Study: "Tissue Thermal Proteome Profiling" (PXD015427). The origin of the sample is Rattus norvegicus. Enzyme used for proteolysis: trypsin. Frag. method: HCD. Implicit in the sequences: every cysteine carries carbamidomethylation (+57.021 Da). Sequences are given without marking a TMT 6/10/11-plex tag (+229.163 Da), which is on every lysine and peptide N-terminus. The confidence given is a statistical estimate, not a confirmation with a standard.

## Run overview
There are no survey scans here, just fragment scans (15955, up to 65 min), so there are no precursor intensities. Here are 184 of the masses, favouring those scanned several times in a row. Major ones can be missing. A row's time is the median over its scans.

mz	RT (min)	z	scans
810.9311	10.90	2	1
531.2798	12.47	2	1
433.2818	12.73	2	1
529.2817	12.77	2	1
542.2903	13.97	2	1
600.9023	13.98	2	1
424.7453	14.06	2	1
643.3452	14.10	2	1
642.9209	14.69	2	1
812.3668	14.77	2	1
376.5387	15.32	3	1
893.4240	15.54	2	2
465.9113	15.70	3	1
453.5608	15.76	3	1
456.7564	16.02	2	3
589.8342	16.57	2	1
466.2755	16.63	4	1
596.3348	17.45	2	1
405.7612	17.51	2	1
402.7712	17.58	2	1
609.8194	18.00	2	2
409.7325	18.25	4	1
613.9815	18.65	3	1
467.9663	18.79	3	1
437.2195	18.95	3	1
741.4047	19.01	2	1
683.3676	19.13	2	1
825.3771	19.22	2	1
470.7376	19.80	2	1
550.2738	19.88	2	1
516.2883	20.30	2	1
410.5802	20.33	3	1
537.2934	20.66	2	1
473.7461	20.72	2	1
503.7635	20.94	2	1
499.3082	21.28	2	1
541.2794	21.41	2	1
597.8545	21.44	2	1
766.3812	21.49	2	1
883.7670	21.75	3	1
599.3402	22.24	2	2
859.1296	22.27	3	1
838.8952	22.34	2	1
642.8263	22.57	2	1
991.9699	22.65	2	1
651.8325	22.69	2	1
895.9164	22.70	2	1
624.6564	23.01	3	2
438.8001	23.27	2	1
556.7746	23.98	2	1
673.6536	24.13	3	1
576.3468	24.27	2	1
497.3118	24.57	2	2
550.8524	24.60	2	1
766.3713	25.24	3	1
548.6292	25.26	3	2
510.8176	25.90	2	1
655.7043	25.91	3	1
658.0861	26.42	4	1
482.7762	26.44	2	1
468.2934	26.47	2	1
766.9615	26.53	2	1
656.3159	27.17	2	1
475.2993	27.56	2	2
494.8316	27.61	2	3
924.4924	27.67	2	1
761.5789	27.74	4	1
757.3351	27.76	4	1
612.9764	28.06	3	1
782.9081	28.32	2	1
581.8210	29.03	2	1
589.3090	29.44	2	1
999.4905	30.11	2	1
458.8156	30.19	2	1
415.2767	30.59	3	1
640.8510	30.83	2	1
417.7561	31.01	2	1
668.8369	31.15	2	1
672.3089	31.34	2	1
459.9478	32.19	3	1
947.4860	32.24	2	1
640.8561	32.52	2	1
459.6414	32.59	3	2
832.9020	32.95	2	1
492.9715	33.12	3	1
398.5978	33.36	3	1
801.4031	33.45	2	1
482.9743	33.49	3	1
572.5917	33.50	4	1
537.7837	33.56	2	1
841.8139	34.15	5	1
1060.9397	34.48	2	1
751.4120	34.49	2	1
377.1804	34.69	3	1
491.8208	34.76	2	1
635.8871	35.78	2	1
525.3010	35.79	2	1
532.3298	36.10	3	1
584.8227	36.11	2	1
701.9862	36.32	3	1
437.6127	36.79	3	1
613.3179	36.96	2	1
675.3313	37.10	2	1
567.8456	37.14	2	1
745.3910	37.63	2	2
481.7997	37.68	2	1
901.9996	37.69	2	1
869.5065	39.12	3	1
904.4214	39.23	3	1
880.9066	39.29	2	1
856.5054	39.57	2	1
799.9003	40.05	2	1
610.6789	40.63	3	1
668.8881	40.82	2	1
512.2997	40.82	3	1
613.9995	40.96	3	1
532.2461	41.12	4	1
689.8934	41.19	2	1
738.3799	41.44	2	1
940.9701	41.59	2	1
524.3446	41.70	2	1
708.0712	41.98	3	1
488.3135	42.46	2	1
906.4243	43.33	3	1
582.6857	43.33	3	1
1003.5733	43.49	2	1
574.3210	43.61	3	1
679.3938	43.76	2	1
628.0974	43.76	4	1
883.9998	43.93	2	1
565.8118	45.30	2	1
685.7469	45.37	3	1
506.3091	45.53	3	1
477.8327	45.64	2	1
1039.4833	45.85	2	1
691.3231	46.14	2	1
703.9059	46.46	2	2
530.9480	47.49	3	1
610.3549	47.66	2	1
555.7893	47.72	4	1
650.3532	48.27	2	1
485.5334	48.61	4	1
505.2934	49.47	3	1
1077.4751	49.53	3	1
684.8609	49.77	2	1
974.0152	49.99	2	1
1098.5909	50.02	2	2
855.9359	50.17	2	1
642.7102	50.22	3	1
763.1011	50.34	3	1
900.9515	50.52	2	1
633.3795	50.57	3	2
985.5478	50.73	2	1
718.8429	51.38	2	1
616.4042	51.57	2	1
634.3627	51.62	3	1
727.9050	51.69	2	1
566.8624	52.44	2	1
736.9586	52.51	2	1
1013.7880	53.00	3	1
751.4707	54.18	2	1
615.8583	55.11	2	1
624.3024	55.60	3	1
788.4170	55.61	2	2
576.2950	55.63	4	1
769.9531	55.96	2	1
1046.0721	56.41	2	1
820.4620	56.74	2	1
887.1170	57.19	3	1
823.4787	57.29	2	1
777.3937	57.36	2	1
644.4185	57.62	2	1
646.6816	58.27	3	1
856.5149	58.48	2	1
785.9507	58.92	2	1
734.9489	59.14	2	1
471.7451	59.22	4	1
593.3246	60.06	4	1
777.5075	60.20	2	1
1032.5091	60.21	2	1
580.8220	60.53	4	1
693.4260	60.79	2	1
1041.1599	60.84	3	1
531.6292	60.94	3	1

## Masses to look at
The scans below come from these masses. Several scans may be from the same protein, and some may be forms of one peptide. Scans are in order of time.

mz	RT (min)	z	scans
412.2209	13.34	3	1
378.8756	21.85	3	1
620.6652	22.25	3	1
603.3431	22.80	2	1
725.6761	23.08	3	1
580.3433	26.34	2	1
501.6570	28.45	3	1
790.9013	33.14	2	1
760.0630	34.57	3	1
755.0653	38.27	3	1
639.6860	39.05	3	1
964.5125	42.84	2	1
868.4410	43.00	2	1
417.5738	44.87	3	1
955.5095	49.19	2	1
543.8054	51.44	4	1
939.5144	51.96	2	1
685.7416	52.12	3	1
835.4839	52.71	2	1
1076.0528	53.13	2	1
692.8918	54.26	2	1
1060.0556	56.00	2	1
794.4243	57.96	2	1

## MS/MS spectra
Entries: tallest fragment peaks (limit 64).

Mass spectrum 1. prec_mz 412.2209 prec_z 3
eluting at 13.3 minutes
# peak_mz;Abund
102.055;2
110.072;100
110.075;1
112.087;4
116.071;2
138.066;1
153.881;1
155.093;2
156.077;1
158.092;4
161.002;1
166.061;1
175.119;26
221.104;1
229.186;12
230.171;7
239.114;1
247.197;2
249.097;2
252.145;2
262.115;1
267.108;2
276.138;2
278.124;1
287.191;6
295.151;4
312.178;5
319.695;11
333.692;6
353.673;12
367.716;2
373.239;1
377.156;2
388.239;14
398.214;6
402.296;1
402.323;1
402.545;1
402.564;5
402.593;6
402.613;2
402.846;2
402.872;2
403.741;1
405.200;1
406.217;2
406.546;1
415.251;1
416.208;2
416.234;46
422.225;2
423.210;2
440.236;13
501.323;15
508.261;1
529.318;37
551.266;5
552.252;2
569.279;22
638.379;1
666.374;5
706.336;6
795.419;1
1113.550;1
Best match: GELHEQHR - 0.99
Assigned peaks: 175.12 = y1+ +R, 312.18 = y2+ +H, 440.24 = y3+ +Q, 569.28 = y4+ +E, 706.34 = y5+ +H, 353.67 = y5++, 287.19 = b1+ +G, 416.23 = b2+ +E, 529.32 = b3+ +L, 666.37 = b4+ +H, 333.69 = b4++, 795.42 = b5+ +E, 398.21 = b5++, 158.09 = y1-NH3+, 295.15 = y2-NH3+, 422.23 = y3-H2O+, 423.21 = y3-NH3+, 551.27 = y4-H2O+, 552.25 = y4-NH3+, 276.14 = y4-H2O++, 388.24 = a2+, 501.32 = a3+, 638.38 = a4+, 406.22 = precursor-H2O+++, 406.55 = precursor-NH3+++, 239.11 = int HE-CO, 249.10 = int HE-H2O, 267.11 = int HE, 102.06 = E immonium, 110.07 = H immonium, 112.09 = R-NH3 immonium, 230.17 = cleaved tag

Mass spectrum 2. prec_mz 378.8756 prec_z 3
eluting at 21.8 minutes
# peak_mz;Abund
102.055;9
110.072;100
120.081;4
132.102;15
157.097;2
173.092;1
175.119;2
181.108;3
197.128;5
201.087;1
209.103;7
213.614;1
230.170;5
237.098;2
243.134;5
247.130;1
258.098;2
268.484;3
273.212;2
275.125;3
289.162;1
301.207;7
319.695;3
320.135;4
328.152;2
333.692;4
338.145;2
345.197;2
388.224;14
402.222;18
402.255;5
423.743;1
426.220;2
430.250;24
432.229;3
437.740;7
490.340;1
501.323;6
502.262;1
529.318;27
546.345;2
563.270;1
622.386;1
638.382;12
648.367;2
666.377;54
Best match: AEVHHAEL - 0.99
Assigned peaks: 132.10 = y1+ +L, 301.21 = b1+ +A, 430.25 = b2+ +E, 529.32 = b3+ +V, 666.38 = b4+ +H, 333.69 = b4++, 402.22 = b5++ +H, 437.74 = b6++ +A, 502.26 = b7++ +E, 243.13 = y2-H2O+, 648.37 = b4-H2O+, 273.21 = a1+, 402.26 = a2+, 501.32 = a3+, 638.38 = a4+, 173.09 = int AE-CO, 181.11 = int HA-CO, 201.09 = int AE, 209.10 = int HA, 247.13 = int HH-CO, 275.13 = int HH, 320.14 = int HAE-H2O, 338.15 = int HAE, 102.06 = E immonium, 110.07 = H immonium, 230.17 = cleaved tag

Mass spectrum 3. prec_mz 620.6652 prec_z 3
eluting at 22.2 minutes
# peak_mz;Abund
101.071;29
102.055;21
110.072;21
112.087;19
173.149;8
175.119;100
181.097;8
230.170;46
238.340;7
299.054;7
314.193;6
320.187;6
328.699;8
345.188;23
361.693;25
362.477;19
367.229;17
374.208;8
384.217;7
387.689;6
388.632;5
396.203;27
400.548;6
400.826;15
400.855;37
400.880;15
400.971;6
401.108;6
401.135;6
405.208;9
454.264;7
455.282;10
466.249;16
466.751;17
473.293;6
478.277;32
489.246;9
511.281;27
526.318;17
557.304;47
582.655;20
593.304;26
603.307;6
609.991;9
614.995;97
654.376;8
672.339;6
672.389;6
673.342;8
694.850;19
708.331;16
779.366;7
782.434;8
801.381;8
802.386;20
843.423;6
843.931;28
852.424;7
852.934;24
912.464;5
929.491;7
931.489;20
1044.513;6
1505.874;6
Best match: unknown

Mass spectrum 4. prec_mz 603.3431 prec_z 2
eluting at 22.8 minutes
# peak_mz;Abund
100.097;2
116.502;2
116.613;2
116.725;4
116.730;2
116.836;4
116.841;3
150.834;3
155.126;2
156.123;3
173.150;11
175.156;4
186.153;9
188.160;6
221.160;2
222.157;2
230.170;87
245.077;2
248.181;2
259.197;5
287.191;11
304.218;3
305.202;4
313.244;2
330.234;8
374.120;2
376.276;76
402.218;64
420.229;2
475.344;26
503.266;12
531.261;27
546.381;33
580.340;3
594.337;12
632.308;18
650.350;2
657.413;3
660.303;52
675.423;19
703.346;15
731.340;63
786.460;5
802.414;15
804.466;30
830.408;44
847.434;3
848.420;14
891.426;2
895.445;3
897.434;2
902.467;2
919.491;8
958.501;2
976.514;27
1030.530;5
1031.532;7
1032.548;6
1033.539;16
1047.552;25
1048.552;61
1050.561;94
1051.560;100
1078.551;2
Best match: GDEEAVK - 0.99
Assigned peaks: 376.28 = y1+ +K, 475.34 = y2+ +V, 546.38 = y3+ +A, 675.42 = y4+ +E, 804.47 = y5+ +E, 919.49 = y6+ +D, 287.19 = b1+ +G, 402.22 = b2+ +D, 531.26 = b3+ +E, 660.30 = b4+ +E, 731.34 = b5+ +A, 830.41 = b6+ +V, 657.41 = y4-H2O+, 786.46 = y5-H2O+, 902.47 = y6-NH3+, 259.20 = a1+, 503.27 = a3+, 632.31 = a4+, 703.35 = a5+, 802.41 = a6+, 594.34 = precursor-H2O++, 245.08 = int DE, 374.12 = int DEE, 230.17 = cleaved tag

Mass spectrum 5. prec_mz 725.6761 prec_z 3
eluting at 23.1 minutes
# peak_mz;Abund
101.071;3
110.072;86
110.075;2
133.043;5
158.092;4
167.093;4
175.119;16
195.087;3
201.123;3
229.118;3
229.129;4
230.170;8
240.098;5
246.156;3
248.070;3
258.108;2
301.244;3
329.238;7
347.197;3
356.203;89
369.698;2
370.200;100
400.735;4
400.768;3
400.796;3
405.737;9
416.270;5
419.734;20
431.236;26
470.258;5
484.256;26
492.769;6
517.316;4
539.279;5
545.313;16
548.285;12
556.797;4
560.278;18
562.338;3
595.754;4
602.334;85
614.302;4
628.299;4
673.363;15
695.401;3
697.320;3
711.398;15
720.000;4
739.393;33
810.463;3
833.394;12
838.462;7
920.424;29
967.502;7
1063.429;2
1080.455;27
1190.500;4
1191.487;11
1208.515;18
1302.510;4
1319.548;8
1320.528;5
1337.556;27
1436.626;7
Best match: VSEGHVEQCSCIEGQAR - 0.99
Assigned peaks: 175.12 = y1+ +R, 246.16 = y2+ +A, 431.24 = y4+ +GQ, 560.28 = y5+ +E, 673.36 = y6+ +I, 833.39 = y7+ +C, 920.42 = y8+ +S, 1080.46 = y9+ +C, 1208.52 = y10+ +Q, 1337.56 = y11+ +E, 1436.63 = y12+ +V, 329.24 = b1+ +V, 416.27 = b2+ +S, 545.31 = b3+ +E, 602.33 = b4+ +G, 739.39 = b5+ +H, 370.20 = b5++, 838.46 = b6+ +V, 419.73 = b6++, 967.50 = b7+ +E, 484.26 = b7++, 548.29 = b8++ +Q, 628.30 = b9++ +C, 158.09 = y1-NH3+, 229.13 = y2-NH3+, 356.20 = y3-H2O+, 1063.43 = y9-NH3+, 1190.50 = y10-H2O+, 1191.49 = y10-NH3+, 595.75 = y10-H2O++, 1319.55 = y11-H2O+, 1320.53 = y11-NH3+, 539.28 = b8-H2O++, 301.24 = a1+, 517.32 = a3+, 711.40 = a5+, 810.46 = a6+, 720.00 = precursor-NH3+++, 167.09 = int GH-CO, 195.09 = int GH, 201.12 = int VE-CO, 229.12 = int VE, 240.10 = int EQ-H2O, 248.07 = int CS, 258.11 = int EQ, 101.07 = Q immonium, 110.07 = H immonium, 133.04 = C(cam) immonium, 230.17 = cleaved tag

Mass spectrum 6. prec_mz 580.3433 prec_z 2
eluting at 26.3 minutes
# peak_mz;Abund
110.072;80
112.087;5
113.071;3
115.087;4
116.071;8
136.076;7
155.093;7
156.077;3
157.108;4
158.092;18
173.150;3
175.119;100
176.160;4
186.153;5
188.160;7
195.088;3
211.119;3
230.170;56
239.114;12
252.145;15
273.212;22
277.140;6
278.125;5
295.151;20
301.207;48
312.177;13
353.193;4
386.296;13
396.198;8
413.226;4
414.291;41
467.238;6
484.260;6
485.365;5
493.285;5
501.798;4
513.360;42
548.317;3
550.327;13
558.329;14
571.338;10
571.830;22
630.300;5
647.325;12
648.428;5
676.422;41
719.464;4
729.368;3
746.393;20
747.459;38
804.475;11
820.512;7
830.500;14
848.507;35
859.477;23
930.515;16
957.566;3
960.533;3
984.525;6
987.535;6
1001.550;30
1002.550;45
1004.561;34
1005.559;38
Best match: AIVYATHR - 0.99
Assigned peaks: 175.12 = y1+ +R, 312.18 = y2+ +H, 413.23 = y3+ +T, 484.26 = y4+ +A, 647.33 = y5+ +Y, 746.39 = y6+ +V, 859.48 = y7+ +I, 301.21 = b1+ +A, 414.29 = b2+ +I, 513.36 = b3+ +V, 676.42 = b4+ +Y, 747.46 = b5+ +A, 848.51 = b6+ +T, 493.29 = b7++ +H, 157.11 = y1-H2O+, 158.09 = y1-NH3+, 295.15 = y2-NH3+, 396.20 = y3-NH3+, 467.24 = y4-NH3+, 630.30 = y5-NH3+, 729.37 = y6-NH3+, 830.50 = b6-H2O+, 273.21 = a1+, 386.30 = a2+, 485.37 = a3+, 648.43 = a4+, 719.46 = a5+, 820.51 = a6+, 571.34 = precursor-H2O++, 571.83 = precursor-NH3++, 211.12 = int TH-CO, 239.11 = int TH, 110.07 = H immonium, 112.09 = R-NH3 immonium, 136.08 = Y immonium, 230.17 = cleaved tag

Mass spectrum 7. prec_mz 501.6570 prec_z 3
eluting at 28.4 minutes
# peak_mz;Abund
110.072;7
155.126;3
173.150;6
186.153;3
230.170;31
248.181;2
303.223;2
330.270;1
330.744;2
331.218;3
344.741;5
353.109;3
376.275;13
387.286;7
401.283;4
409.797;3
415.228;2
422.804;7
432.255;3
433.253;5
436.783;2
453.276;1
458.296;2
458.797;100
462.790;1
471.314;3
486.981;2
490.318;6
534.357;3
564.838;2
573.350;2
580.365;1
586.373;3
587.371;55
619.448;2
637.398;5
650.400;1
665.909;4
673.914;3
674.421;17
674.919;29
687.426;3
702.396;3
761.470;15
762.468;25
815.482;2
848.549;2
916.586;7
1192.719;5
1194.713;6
Best match: TKLDPNK - 0.99
Assigned peaks: 376.28 = y1+ +K, 490.32 = y2+ +N, 587.37 = y3+ +P, 702.40 = y4+ +D, 815.48 = y5+ +L, 331.22 = b1+ +T, 344.74 = b2++ +K, 401.28 = b3++ +L, 916.59 = b4+ +D, 458.80 = b4++, 303.22 = a1+, 586.37 = int KLD, 230.17 = cleaved tag

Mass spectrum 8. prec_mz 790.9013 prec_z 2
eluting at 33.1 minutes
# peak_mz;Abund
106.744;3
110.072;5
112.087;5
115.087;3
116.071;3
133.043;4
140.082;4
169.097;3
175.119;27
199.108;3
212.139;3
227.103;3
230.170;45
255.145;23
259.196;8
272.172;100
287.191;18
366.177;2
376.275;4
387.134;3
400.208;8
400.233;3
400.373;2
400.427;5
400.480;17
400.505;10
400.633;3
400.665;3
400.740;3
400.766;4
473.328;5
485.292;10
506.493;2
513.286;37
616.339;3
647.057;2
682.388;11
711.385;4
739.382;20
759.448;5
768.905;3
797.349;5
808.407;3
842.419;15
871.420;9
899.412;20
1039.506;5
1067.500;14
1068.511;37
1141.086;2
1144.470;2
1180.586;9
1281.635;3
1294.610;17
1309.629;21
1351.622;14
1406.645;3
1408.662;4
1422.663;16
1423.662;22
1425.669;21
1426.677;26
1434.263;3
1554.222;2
Best match: GPEPECPALEPR - 0.99
Assigned peaks: 175.12 = y1+ +R, 272.17 = y2+ +P, 682.39 = y6+, 842.42 = y7+ +C, 1068.51 = y9+ +PE, 1294.61 = y11+ +PE, 287.19 = b1+ +G, 513.29 = b3+ +PE, 739.38 = b5+ +PE, 899.41 = b6+ +C, 1067.50 = b8+ +PA, 1180.59 = b9+ +L, 1309.63 = b10+ +E, 255.15 = y2-NH3+, 259.20 = a1+, 485.29 = a3+, 711.39 = a5+, 871.42 = a6+, 1039.51 = a8+, 1281.64 = a10+, 169.10 = int PA, 199.11 = int PE-CO, 227.10 = int PE, 387.13 = int PEC, 112.09 = R-NH3 immonium, 133.04 = C(cam) immonium, 230.17 = cleaved tag

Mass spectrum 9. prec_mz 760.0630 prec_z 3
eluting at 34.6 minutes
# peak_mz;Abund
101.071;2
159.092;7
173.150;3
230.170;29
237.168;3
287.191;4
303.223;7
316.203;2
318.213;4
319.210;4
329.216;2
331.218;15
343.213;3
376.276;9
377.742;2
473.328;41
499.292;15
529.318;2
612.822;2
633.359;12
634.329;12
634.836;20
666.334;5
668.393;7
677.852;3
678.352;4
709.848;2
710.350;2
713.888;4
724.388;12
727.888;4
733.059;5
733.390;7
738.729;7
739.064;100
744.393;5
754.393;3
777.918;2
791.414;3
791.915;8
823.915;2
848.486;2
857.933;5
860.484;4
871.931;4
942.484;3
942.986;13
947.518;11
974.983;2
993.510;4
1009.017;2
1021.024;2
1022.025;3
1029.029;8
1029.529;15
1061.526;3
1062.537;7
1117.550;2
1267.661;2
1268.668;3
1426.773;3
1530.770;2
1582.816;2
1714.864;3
Best match: TPTRPM(+15.99)WTDSVQCPK - 0.99
Assigned peaks: 376.28 = y1+ +K, 473.33 = y2+ +P, 237.17 = y2++, 633.36 = y3+ +C, 860.48 = y5+ +VQ, 947.52 = y6+ +S, 1062.54 = y7+ +D, 331.22 = b1+ +T, 529.32 = b3+ +PT, 343.21 = b4++ +R, 666.33 = b9++, 709.85 = b10++ +S, 744.39 = y4-NH3+, 668.39 = b4-NH3+, 1267.66 = b9-CH4SO+, 303.22 = a1+, 738.73 = precursor-CH4SO+++, 754.39 = precursor-NH3+++, 101.07 = Q immonium, 159.09 = W immonium, 230.17 = cleaved tag, 710.35 = b10++ isotope, 1268.67 = b9-CH4SO+ isotope

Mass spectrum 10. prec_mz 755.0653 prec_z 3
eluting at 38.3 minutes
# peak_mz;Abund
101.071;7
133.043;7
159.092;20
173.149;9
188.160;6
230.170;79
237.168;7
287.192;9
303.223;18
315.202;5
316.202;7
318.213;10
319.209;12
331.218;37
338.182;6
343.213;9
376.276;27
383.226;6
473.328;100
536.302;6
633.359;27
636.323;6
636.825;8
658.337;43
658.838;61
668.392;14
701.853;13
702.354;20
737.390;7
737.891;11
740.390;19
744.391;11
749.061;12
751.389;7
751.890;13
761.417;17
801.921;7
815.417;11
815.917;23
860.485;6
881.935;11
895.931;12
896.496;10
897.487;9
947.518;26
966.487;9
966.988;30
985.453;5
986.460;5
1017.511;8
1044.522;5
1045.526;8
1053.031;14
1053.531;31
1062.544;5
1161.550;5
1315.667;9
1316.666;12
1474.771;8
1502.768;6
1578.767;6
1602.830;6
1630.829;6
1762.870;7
Best match: TPTRPMWTDSVQCPK at M+1 - 0.99
Assigned peaks: 376.28 = y1+ +K, 473.33 = y2+ +P, 237.17 = y2++, 633.36 = y3+ +C, 761.42 = y4+ +Q, 860.49 = y5+ +V, 947.52 = y6+ +S, 1062.54 = y7+ +D, 966.49 = y14++, 331.22 = b1+ +T, 343.21 = b4++ +PTR, 1315.67 = b9+, 658.34 = b9++, 701.85 = b10++ +S, 751.39 = b11++ +V, 815.42 = b12++ +Q, 744.39 = y4-NH3+, 1045.53 = y7-NH3+, 668.39 = b4-NH3+, 383.23 = b5-NH3++, 303.22 = a1+, 749.06 = precursor-NH3+++, 101.07 = Q immonium, 133.04 = C(cam) immonium, 159.09 = W immonium, 230.17 = cleaved tag, 658.84 = b9++ isotope, 702.35 = b10++ isotope, 751.89 = b11++ isotope, 815.92 = b12++ isotope, 966.99 = y14++ isotope, 1316.67 = b9+ isotope

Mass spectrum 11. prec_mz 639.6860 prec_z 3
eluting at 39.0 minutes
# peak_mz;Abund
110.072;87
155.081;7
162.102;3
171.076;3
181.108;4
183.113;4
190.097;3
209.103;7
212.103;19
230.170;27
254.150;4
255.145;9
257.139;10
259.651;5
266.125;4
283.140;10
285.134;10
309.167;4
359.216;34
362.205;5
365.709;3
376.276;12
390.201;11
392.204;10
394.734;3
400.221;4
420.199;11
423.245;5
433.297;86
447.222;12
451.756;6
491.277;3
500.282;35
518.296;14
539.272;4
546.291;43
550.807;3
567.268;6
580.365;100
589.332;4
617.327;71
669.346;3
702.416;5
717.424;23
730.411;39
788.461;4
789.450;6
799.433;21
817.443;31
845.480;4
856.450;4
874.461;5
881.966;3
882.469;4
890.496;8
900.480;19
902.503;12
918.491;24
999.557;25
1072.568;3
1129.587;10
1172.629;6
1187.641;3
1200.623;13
Best match: CGVALSTPGGAHFGK - 0.99
Assigned peaks: 376.28 = y1+ +K, 433.30 = y2+ +G, 580.37 = y3+ +F, 717.42 = y4+ +H, 359.22 = y4++, 788.46 = y5+ +A, 394.73 = y5++, 845.48 = y6+ +G, 423.25 = y6++, 902.50 = y7+ +G, 451.76 = y7++, 999.56 = y8+ +P, 500.28 = y8++, 550.81 = y9++ +T, 1187.64 = y10+ +S, 390.20 = b1+ +C, 447.22 = b2+ +G, 546.29 = b3+ +V, 617.33 = b4+ +A, 730.41 = b5+ +L, 817.44 = b6+ +S, 918.49 = b7+ +T, 1072.57 = b9+ +PG, 1129.59 = b10+ +G, 1200.62 = b11+ +A, 669.35 = b12++ +H, 799.43 = b6-H2O+, 900.48 = b7-H2O+, 362.21 = a1+, 518.30 = a3+, 589.33 = a4+, 702.42 = a5+, 789.45 = a6+, 890.50 = a7+, 1172.63 = a11+, 155.08 = int PG, 181.11 = int AH-CO, 209.10 = int AH, 212.10 = int PGG, 257.14 = int HF-CO, 266.13 = int GAH, 283.14 = int PGGA, 285.13 = int HF, 420.20 = int PGGAH, 567.27 = int PGGAHF, 110.07 = H immonium, 230.17 = cleaved tag

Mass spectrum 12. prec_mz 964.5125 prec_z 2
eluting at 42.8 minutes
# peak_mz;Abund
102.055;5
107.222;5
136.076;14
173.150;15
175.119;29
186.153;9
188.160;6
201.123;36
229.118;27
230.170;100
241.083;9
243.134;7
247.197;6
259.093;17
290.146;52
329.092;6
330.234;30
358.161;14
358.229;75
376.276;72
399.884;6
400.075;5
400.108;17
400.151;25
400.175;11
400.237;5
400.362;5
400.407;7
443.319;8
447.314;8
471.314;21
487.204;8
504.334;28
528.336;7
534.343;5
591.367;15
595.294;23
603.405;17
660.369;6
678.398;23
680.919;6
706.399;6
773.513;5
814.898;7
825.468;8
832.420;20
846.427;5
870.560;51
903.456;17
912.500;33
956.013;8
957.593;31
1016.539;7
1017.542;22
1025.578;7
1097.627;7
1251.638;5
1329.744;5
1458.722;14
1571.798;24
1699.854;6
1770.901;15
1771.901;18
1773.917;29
Best match: QLGCGSAISFSGSAK - 0.90
Assigned peaks: 376.28 = y1+ +K, 447.31 = y2+ +A, 534.34 = y3+ +S, 591.37 = y4+ +G, 678.40 = y5+ +S, 825.47 = y6+ +F, 912.50 = y7+ +S, 1025.58 = y8+ +I, 358.23 = b1+ +Q, 471.31 = b2+ +L, 528.34 = b3+ +G, 832.42 = b6+ +CGS, 903.46 = b7+ +A, 1016.54 = b8+ +I, 330.23 = a1+, 443.32 = a2+, 956.01 = precursor-NH3++, 230.17 = cleaved tag

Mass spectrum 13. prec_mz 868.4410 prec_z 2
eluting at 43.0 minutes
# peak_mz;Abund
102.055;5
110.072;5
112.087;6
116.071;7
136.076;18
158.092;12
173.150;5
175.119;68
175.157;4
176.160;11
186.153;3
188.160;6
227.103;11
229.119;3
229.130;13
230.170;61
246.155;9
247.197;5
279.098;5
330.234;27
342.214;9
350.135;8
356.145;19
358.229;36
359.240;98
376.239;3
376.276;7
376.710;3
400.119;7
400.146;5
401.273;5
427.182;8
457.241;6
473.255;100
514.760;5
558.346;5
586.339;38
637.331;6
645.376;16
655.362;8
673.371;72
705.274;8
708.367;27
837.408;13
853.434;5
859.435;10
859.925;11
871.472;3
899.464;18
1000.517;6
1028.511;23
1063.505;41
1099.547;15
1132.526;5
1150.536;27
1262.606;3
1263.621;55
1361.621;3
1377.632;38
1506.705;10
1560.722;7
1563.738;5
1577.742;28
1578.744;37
Best match: QDLSPEEAYDLAR - 0.99
Assigned peaks: 175.12 = y1+ +R, 246.16 = y2+ +A, 359.24 = y3+ +L, 637.33 = y5+ +YD, 708.37 = y6+ +A, 837.41 = y7+ +E, 1063.51 = y9+ +PE, 1150.54 = y10+ +S, 1263.62 = y11+ +L, 358.23 = b1+ +Q, 473.26 = b2+ +D, 586.34 = b3+ +L, 673.37 = b4+ +S, 899.46 = b6+ +PE, 1028.51 = b7+ +E, 1099.55 = b8+ +A, 1262.61 = b9+ +Y, 1377.63 = b10+ +D, 158.09 = y1-NH3+, 229.13 = y2-NH3+, 342.21 = y3-NH3+, 457.24 = y4-NH3+, 1132.53 = y10-H2O+, 1361.62 = y12-NH3+, 655.36 = b4-H2O+, 330.23 = a1+, 558.35 = a3+, 645.38 = a4+, 871.47 = a6+, 1000.52 = a7+, 859.44 = precursor-H2O++, 859.93 = precursor-NH3++, 227.10 = int PE, 229.12 = int DL, 279.10 = int YD, 350.14 = int AYD, 356.15 = int PEE, 427.18 = int PEEA, 705.27 = int PEEAYD, 102.06 = E immonium, 112.09 = R-NH3 immonium, 136.08 = Y immonium, 230.17 = cleaved tag

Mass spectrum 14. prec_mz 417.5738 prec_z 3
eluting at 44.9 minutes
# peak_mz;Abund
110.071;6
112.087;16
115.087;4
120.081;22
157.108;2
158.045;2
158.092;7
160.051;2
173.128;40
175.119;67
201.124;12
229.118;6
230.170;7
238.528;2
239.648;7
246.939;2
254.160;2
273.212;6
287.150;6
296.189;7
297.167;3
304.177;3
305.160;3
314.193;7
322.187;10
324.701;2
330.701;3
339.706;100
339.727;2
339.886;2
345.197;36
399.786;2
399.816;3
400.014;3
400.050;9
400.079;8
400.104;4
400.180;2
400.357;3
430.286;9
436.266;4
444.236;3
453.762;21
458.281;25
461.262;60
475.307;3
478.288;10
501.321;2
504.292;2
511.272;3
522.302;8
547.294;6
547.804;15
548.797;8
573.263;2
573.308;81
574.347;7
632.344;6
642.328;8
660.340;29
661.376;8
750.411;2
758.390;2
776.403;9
Best match: DLDSIFRR - 0.99
Assigned peaks: 175.12 = y1+ +R, 478.29 = y3+ +FR, 239.65 = y3++, 296.19 = y4++ +I, 339.71 = y5++ +S, 453.76 = y7++ +LD, 345.20 = b1+ +D, 458.28 = b2+ +L, 573.31 = b3+ +D, 660.34 = b4+ +S, 157.11 = y1-H2O+, 158.09 = y1-NH3+, 314.19 = y2-NH3+, 461.26 = y3-NH3+, 574.35 = y4-NH3+, 661.38 = y5-NH3+, 330.70 = y5-H2O++, 776.40 = y6-NH3+, 642.33 = b4-H2O+, 430.29 = a2+, 632.34 = a4+, 173.13 = int SI-CO, 201.12 = int SI, 229.12 = int LD, 304.18 = int FR, 504.29 = int SIFR, 112.09 = R-NH3 immonium, 120.08 = F immonium, 230.17 = cleaved tag

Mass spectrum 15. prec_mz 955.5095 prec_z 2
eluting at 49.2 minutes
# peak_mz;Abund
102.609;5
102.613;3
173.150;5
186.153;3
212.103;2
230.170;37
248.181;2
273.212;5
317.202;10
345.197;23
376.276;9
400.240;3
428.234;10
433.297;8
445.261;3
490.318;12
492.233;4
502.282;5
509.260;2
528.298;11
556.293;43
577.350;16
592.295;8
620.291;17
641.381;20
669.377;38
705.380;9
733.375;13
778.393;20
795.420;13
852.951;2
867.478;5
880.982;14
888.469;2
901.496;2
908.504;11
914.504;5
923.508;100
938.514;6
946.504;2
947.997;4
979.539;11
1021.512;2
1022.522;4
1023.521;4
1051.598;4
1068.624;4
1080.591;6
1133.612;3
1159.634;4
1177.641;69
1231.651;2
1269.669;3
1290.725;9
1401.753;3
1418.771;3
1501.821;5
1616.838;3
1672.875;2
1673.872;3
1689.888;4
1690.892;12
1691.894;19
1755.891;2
Best match: DM(+15.99)QLPTALW(+31.99)SGGK - 0.90
Assigned peaks: 376.28 = y1+ +K, 433.30 = y2+ +G, 490.32 = y3+ +G, 577.35 = y4+ +S, 795.42 = y5+ +W(+31.99), 908.50 = y6+ +L, 979.54 = y7+ +A, 1080.59 = y8+ +T, 1177.64 = y9+ +P, 1290.73 = y10+ +L, 1418.77 = y11+ +Q, 345.20 = b1+ +D, 492.23 = b2+ +M(+15.99), 620.29 = b3+ +Q, 733.38 = b4+ +L, 778.39 = y5-NH3+, 1159.63 = y9-H2O+, 1401.75 = y11-NH3+, 1501.82 = y12-CH4SO+, 428.23 = b2-CH4SO+, 556.29 = b3-CH4SO+, 669.38 = b4-CH4SO+, 867.48 = b6-CH4SO+, 938.51 = b7-CH4SO+, 1051.60 = b8-CH4SO+, 1269.67 = b9-CH4SO+, 317.20 = a1+, 592.30 = a3+, 705.38 = a4+, 923.51 = precursor-CH4SO++, 946.50 = precursor-H2O++, 230.17 = cleaved tag

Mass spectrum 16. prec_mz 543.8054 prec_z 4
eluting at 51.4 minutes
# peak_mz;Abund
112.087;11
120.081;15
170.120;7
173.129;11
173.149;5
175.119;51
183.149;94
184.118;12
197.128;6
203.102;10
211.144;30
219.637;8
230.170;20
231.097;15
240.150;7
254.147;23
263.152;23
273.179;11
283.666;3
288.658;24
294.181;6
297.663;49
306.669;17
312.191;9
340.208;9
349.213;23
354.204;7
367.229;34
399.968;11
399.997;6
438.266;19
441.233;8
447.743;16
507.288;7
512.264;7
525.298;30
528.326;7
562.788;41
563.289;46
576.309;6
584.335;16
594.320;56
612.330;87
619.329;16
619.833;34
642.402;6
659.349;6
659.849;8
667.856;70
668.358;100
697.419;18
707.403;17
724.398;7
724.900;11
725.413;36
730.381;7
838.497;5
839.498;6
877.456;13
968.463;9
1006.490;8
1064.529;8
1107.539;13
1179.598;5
Best match: HASSILPITEFSDITRR - 0.99
Assigned peaks: 175.12 = y1+ +R, 273.18 = y4++ +ITR, 447.74 = y7++ +FSD, 512.26 = y8++ +E, 562.79 = y9++ +T, 619.33 = y10++ +I, 667.86 = y11++ +P, 724.40 = y12++ +L, 367.23 = b1+ +H, 184.12 = b1++, 438.27 = b2+ +A, 219.64 = b2++, 525.30 = b3+ +S, 263.15 = b3++, 612.33 = b4+ +S, 306.67 = b4++, 725.41 = b5+ +I, 838.50 = b6+ +L, 528.33 = y4-NH3+, 730.38 = y6-NH3+, 877.46 = y7-NH3+, 1006.49 = y8-NH3+, 1107.54 = y9-NH3+, 659.35 = y11-NH3++, 507.29 = b3-H2O+, 254.15 = b3-H2O++, 594.32 = b4-H2O+, 297.66 = b4-H2O++, 707.40 = b5-H2O+, 354.20 = b5-H2O++, 584.34 = a4+, 697.42 = a5+, 183.15 = int LP-CO, 203.10 = int TE-CO, 211.14 = int LP, 231.10 = int TE, 294.18 = int PIT-H2O, 312.19 = int PIT, 441.23 = int PITE, 112.09 = R-NH3 immonium, 120.08 = F immonium, 230.17 = cleaved tag, 563.29 = y9++ isotope, 659.85 = y11-NH3++ isotope, 668.36 = y11++ isotope, 724.90 = y12++ isotope

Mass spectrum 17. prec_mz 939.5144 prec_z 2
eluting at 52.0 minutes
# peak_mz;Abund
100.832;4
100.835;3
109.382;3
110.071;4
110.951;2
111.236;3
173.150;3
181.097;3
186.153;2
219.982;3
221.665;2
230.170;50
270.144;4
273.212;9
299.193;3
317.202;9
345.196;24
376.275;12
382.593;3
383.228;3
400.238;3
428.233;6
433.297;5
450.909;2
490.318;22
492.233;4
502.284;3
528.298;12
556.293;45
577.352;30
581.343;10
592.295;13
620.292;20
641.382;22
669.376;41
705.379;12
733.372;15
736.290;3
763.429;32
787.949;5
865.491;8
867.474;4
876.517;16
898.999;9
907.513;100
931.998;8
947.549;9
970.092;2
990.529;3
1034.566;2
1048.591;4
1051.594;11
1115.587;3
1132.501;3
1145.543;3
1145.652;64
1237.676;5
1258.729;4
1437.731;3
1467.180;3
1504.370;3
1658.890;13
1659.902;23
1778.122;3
Against scan 15, this peptide measures about 31.99 Da lighter. Recurring here: scan 15's b1+, b2+, b3+, b4+, y1+, y2+, y3+ and y4+. Moved by the same mass: that scan's y5+ to 763.43, y6+ to 876.52, y7+ to 947.55, y8+ to 1048.59, y9+ to 1145.65.
Best match: DM(+15.99)QLPTALWSGGK - 0.99
Assigned peaks: 376.28 = y1+ +K, 433.30 = y2+ +G, 490.32 = y3+ +G, 577.35 = y4+ +S, 763.43 = y5+ +W, 876.52 = y6+ +L, 947.55 = y7+ +A, 1048.59 = y8+ +T, 1145.65 = y9+ +P, 1258.73 = y10+ +L, 345.20 = b1+ +D, 492.23 = b2+ +M(+15.99), 620.29 = b3+ +Q, 733.37 = b4+ +L, 1115.59 = b8+, 428.23 = b2-CH4SO+, 556.29 = b3-CH4SO+, 669.38 = b4-CH4SO+, 867.47 = b6-CH4SO+, 1051.59 = b8-CH4SO+, 1237.68 = b9-CH4SO+, 317.20 = a1+, 592.30 = a3+, 705.38 = a4+, 907.51 = precursor-CH4SO++, 270.14 = int PTA, 383.23 = int LPTA, 230.17 = cleaved tag

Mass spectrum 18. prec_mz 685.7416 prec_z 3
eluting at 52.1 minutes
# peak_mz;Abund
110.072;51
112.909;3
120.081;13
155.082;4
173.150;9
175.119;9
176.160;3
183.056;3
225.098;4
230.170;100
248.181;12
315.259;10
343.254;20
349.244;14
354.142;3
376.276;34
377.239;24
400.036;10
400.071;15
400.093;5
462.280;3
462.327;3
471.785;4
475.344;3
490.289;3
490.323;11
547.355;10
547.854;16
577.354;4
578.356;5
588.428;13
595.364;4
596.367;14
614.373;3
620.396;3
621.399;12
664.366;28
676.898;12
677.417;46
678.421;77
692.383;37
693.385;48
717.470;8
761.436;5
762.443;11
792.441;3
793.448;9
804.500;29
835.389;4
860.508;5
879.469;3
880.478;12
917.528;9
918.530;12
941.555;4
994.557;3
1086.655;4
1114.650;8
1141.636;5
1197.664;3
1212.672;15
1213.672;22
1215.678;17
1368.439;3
Best match: LPSSFVGPVHSELVK at M+1 - 0.99
Assigned peaks: 376.28 = y1+ +K, 475.34 = y2+ +V, 588.43 = y3+ +L, 717.47 = y4+ +E, 804.50 = y5+ +S, 941.56 = y6+ +H, 343.25 = b1+ +L, 614.37 = b4+ +PSS, 761.44 = b5+ +F, 860.51 = b6+ +V, 917.53 = b7+ +G, 462.28 = y6-H2O++, 315.26 = a1+, 354.14 = int HSE, 110.07 = H immonium, 120.08 = F immonium, 230.17 = cleaved tag, 762.44 = b5+ isotope, 918.53 = b7+ isotope

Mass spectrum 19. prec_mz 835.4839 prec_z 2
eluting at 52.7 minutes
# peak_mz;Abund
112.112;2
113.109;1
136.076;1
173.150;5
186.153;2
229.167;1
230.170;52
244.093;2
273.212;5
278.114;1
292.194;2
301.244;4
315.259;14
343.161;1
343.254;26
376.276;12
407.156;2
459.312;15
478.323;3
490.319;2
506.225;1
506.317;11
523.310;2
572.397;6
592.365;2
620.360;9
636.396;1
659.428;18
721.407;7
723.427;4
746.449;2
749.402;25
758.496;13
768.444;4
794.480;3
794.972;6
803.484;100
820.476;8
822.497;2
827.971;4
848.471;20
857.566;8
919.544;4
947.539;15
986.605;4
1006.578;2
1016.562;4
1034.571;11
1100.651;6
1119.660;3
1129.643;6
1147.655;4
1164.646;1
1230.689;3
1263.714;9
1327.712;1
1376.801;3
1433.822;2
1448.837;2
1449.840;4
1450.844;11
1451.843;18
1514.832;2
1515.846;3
Best match: LYNEVVSLM(+15.99)K - 0.99
Assigned peaks: 376.28 = y1+ +K, 523.31 = y2+ +M(+15.99), 636.40 = y3+ +L, 723.43 = y4+ +S, 822.50 = y5+ +V, 1164.65 = y8+ +NEV, 1327.71 = y9+ +Y, 343.25 = b1+ +L, 506.32 = b2+ +Y, 620.36 = b3+ +N, 749.40 = b4+ +E, 848.47 = b5+ +V, 947.54 = b6+ +V, 1034.57 = b7+ +S, 1147.66 = b8+ +L, 459.31 = y2-CH4SO+, 572.40 = y3-CH4SO+, 659.43 = y4-CH4SO+, 758.50 = y5-CH4SO+, 857.57 = y6-CH4SO+, 986.61 = y7-CH4SO+, 1100.65 = y8-CH4SO+, 1263.71 = y9-CH4SO+, 1016.56 = b7-H2O+, 1129.64 = b8-H2O+, 1230.69 = b9-CH4SO+, 315.26 = a1+, 478.32 = a2+, 592.37 = a3+, 721.41 = a4+, 820.48 = a5+, 919.54 = a6+, 1006.58 = a7+, 1119.66 = a8+, 803.48 = precursor-CH4SO++, 343.16 = int NEV, 407.16 = int YNE, 506.23 = int YNEV, 136.08 = Y immonium, 230.17 = cleaved tag

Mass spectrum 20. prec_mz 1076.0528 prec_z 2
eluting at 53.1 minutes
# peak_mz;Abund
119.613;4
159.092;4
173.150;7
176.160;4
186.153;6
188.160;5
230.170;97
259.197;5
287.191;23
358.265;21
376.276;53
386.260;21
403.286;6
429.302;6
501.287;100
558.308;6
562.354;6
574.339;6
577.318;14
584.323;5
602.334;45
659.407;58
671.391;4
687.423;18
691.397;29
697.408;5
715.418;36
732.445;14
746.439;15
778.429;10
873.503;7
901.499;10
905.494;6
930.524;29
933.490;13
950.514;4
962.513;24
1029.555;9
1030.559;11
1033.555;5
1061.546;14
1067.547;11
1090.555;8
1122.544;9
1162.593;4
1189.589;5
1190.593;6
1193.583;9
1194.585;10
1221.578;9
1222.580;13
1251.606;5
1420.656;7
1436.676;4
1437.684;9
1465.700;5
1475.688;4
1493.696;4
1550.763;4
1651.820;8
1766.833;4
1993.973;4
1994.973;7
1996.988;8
Best match: GVDTLW(+31.99)QCPSSPWK - 0.90
Assigned peaks: 376.28 = y1+ +K, 562.35 = y2+ +W, 659.41 = y3+ +P, 746.44 = y4+ +S, 930.52 = y6+ +PS, 1090.56 = y7+ +C, 1436.68 = y9+ +W(+31.99)Q, 287.19 = b1+ +G, 386.26 = b2+ +V, 501.29 = b3+ +D, 602.33 = b4+ +T, 715.42 = b5+ +L, 933.49 = b6+ +W(+31.99), 1061.55 = b7+ +Q, 1221.58 = b8+ +C, 584.32 = b4-H2O+, 697.41 = b5-H2O+, 259.20 = a1+, 358.27 = a2+, 574.34 = a4+, 687.42 = a5+, 905.49 = a6+, 1033.56 = a7+, 1193.58 = a8+, 1067.55 = precursor-NH3++, 159.09 = W immonium, 230.17 = cleaved tag, 1194.59 = a8+ isotope, 1222.58 = b8+ isotope

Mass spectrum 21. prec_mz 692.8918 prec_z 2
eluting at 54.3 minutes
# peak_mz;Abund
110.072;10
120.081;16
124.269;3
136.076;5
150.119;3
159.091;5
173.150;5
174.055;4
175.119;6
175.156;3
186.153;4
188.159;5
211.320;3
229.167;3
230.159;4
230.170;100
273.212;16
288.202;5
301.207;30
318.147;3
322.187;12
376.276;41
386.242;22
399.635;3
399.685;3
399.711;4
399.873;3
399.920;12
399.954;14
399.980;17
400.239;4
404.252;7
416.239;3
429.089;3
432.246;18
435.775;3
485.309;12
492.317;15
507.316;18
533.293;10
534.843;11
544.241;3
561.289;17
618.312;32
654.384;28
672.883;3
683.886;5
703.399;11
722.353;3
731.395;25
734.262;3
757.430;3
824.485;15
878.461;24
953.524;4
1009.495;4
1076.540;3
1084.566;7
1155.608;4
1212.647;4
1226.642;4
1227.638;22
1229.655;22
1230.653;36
Best match: AMEGIFMK - 0.99
Assigned peaks: 376.28 = y1+ +K, 507.32 = y2+ +M, 654.38 = y3+ +F, 824.49 = y5+ +GI, 953.52 = y6+ +E, 1084.57 = y7+ +M, 301.21 = b1+ +A, 432.25 = b2+ +M, 561.29 = b3+ +E, 618.31 = b4+ +G, 731.40 = b5+ +I, 878.46 = b6+ +F, 1009.50 = b7+ +M, 273.21 = a1+, 404.25 = a2+, 533.29 = a3+, 703.40 = a5+, 683.89 = precursor-H2O++, 120.08 = F immonium, 230.17 = cleaved tag

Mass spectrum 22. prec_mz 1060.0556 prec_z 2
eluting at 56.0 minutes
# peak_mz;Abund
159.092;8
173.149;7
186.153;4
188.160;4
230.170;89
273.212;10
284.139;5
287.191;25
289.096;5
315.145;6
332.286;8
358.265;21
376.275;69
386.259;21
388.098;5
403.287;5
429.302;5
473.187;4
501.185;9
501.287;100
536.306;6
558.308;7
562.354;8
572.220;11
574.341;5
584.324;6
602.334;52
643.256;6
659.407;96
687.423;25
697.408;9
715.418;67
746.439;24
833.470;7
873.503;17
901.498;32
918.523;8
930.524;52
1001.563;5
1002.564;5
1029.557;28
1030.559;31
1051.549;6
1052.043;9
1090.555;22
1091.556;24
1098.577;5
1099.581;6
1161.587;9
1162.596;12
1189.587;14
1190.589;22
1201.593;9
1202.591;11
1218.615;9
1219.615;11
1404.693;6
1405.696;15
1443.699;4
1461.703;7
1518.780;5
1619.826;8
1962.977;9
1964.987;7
Compared with scan 20, the neutral mass is about 31.99 Da lighter. The peaks in common include scan 20's b4+, b5+, y1+, y2+, y3+, y4+, y6+ and y7+. Moved by the same mass: that scan's b6+ to 901.50, b7+ to 1029.56, b8+ to 1189.59, y9+ to 1404.69.
Best match: GVDTLWQCPSSPWK - 0.99
Assigned peaks: 376.28 = y1+ +K, 562.35 = y2+ +W, 659.41 = y3+ +P, 746.44 = y4+ +S, 833.47 = y5+ +S, 930.52 = y6+ +P, 1090.56 = y7+ +C, 1218.62 = y8+ +Q, 1404.69 = y9+ +W, 287.19 = b1+ +G, 386.26 = b2+ +V, 501.29 = b3+ +D, 602.33 = b4+ +T, 715.42 = b5+ +L, 901.50 = b6+ +W, 1029.56 = b7+ +Q, 1189.59 = b8+ +C, 1201.59 = y8-NH3+, 584.32 = b4-H2O+, 697.41 = b5-H2O+, 358.27 = a2+, 574.34 = a4+, 687.42 = a5+, 873.50 = a6+, 1001.56 = a7+, 1161.59 = a8+, 1051.55 = precursor-NH3++, 284.14 = int PW, 289.10 = int QC, 315.15 = int WQ, 159.09 = W immonium, 230.17 = cleaved tag, 1002.56 = a7+ isotope, 1030.56 = b7+ isotope, 1052.04 = precursor-NH3++ isotope, 1091.56 = y7+ isotope, 1162.60 = a8+ isotope, 1202.59 = y8-NH3+ isotope, 1219.62 = y8+ isotope

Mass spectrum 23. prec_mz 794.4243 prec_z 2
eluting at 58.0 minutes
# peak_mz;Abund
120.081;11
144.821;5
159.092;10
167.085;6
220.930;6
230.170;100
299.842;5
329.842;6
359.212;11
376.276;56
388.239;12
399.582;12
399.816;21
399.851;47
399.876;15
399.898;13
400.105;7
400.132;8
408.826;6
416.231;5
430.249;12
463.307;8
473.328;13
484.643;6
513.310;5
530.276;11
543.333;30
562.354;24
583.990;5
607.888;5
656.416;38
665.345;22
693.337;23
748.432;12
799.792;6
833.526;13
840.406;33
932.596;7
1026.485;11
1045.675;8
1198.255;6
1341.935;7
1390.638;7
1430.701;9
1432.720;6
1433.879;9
Best match: GENYFWWK - 0.98
Assigned peaks: 376.28 = y1+ +K, 562.35 = y2+ +W, 748.43 = y3+ +W, 416.23 = b2+ +GE, 530.28 = b3+ +N, 693.34 = b4+ +Y, 840.41 = b5+ +F, 1026.49 = b6+ +W, 388.24 = a2+, 665.35 = a4+, 120.08 = F immonium, 159.09 = W immonium, 230.17 = cleaved tag

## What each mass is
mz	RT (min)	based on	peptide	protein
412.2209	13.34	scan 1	GELHEQHR	Dock8
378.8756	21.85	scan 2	AEVHHAEL	Sdf2
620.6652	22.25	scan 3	unknown	-
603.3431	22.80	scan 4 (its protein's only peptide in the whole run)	GDEEAVK	Lgmn (rests on one peptide)
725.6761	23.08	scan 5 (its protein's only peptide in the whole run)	VSEGHVEQCSCIEGQAR	Hgfac (rests on one peptide)
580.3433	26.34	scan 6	AIVYATHR	Psmb8
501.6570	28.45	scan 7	TKLDPNK	Dock8
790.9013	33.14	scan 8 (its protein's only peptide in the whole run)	GPEPECPALEPR	Kmt2d (rests on one peptide)
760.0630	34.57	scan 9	TPTRPM(+15.99)WTDSVQCPK	Cd163
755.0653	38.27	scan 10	TPTRPMWTDSVQCPK at M+1	Cd163
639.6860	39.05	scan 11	CGVALSTPGGAHFGK	Cd163
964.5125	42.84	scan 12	QLGCGSAISFSGSAK	Cd163
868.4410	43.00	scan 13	QDLSPEEAYDLAR	Psmb8
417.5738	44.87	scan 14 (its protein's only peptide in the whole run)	DLDSIFRR	Kxd1 (rests on one peptide)
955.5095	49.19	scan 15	DM(+15.99)QLPTALW(+31.99)SGGK	Lipa
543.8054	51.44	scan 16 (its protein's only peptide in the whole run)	HASSILPITEFSDITRR	Tmpo (rests on one peptide)
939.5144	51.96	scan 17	DM(+15.99)QLPTALWSGGK	Lipa
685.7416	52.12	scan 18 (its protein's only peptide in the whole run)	LPSSFVGPVHSELVK at M+1	Akap1 (rests on one peptide)
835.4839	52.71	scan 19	LYNEVVSLM(+15.99)K	Lipa
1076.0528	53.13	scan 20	GVDTLW(+31.99)QCPSSPWK	Cd163
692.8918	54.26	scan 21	AMEGIFMK	Sdf2
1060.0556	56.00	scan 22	GVDTLWQCPSSPWK	Cd163
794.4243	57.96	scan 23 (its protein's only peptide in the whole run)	GENYFWWK	Nudt18 (rests on one peptide)

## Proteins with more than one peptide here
- Scans 1 and 7: 2 peptides of Dedicator of cytokinesis 8 (Dock8, A0A8I6A829). These scans cover residues 1857-1863 and 1910-1917 of its 2102 residues.
- Scans 2 and 21: 2 peptides of Stromal cell derived factor 2 (Sdf2, D4A4H5). These scans cover residues 198-205 and 212-219 of its 219 residues.
- Scans 6 and 13: 2 peptides of Proteasome subunit beta type-8 (Psmb8, P28064). These scans cover residues 217-229 and 231-238 of its 276 residues.
- Scans 9, 10, 11, 12, 20 and 22: 4 peptides of Scavenger receptor cysteine-rich type 1 protein M130 (Cd163, A0A0G2JVY2). These scans cover residues 198-212, 627-641 and 885-913 of its 1151 residues.
- Scans 15, 17 and 19: 2 peptides of Lysosomal acid lipase/cholesteryl ester hydrolase (Lipa, Q64194). These scans cover residues 330-342 and 385-394 of its 397 residues.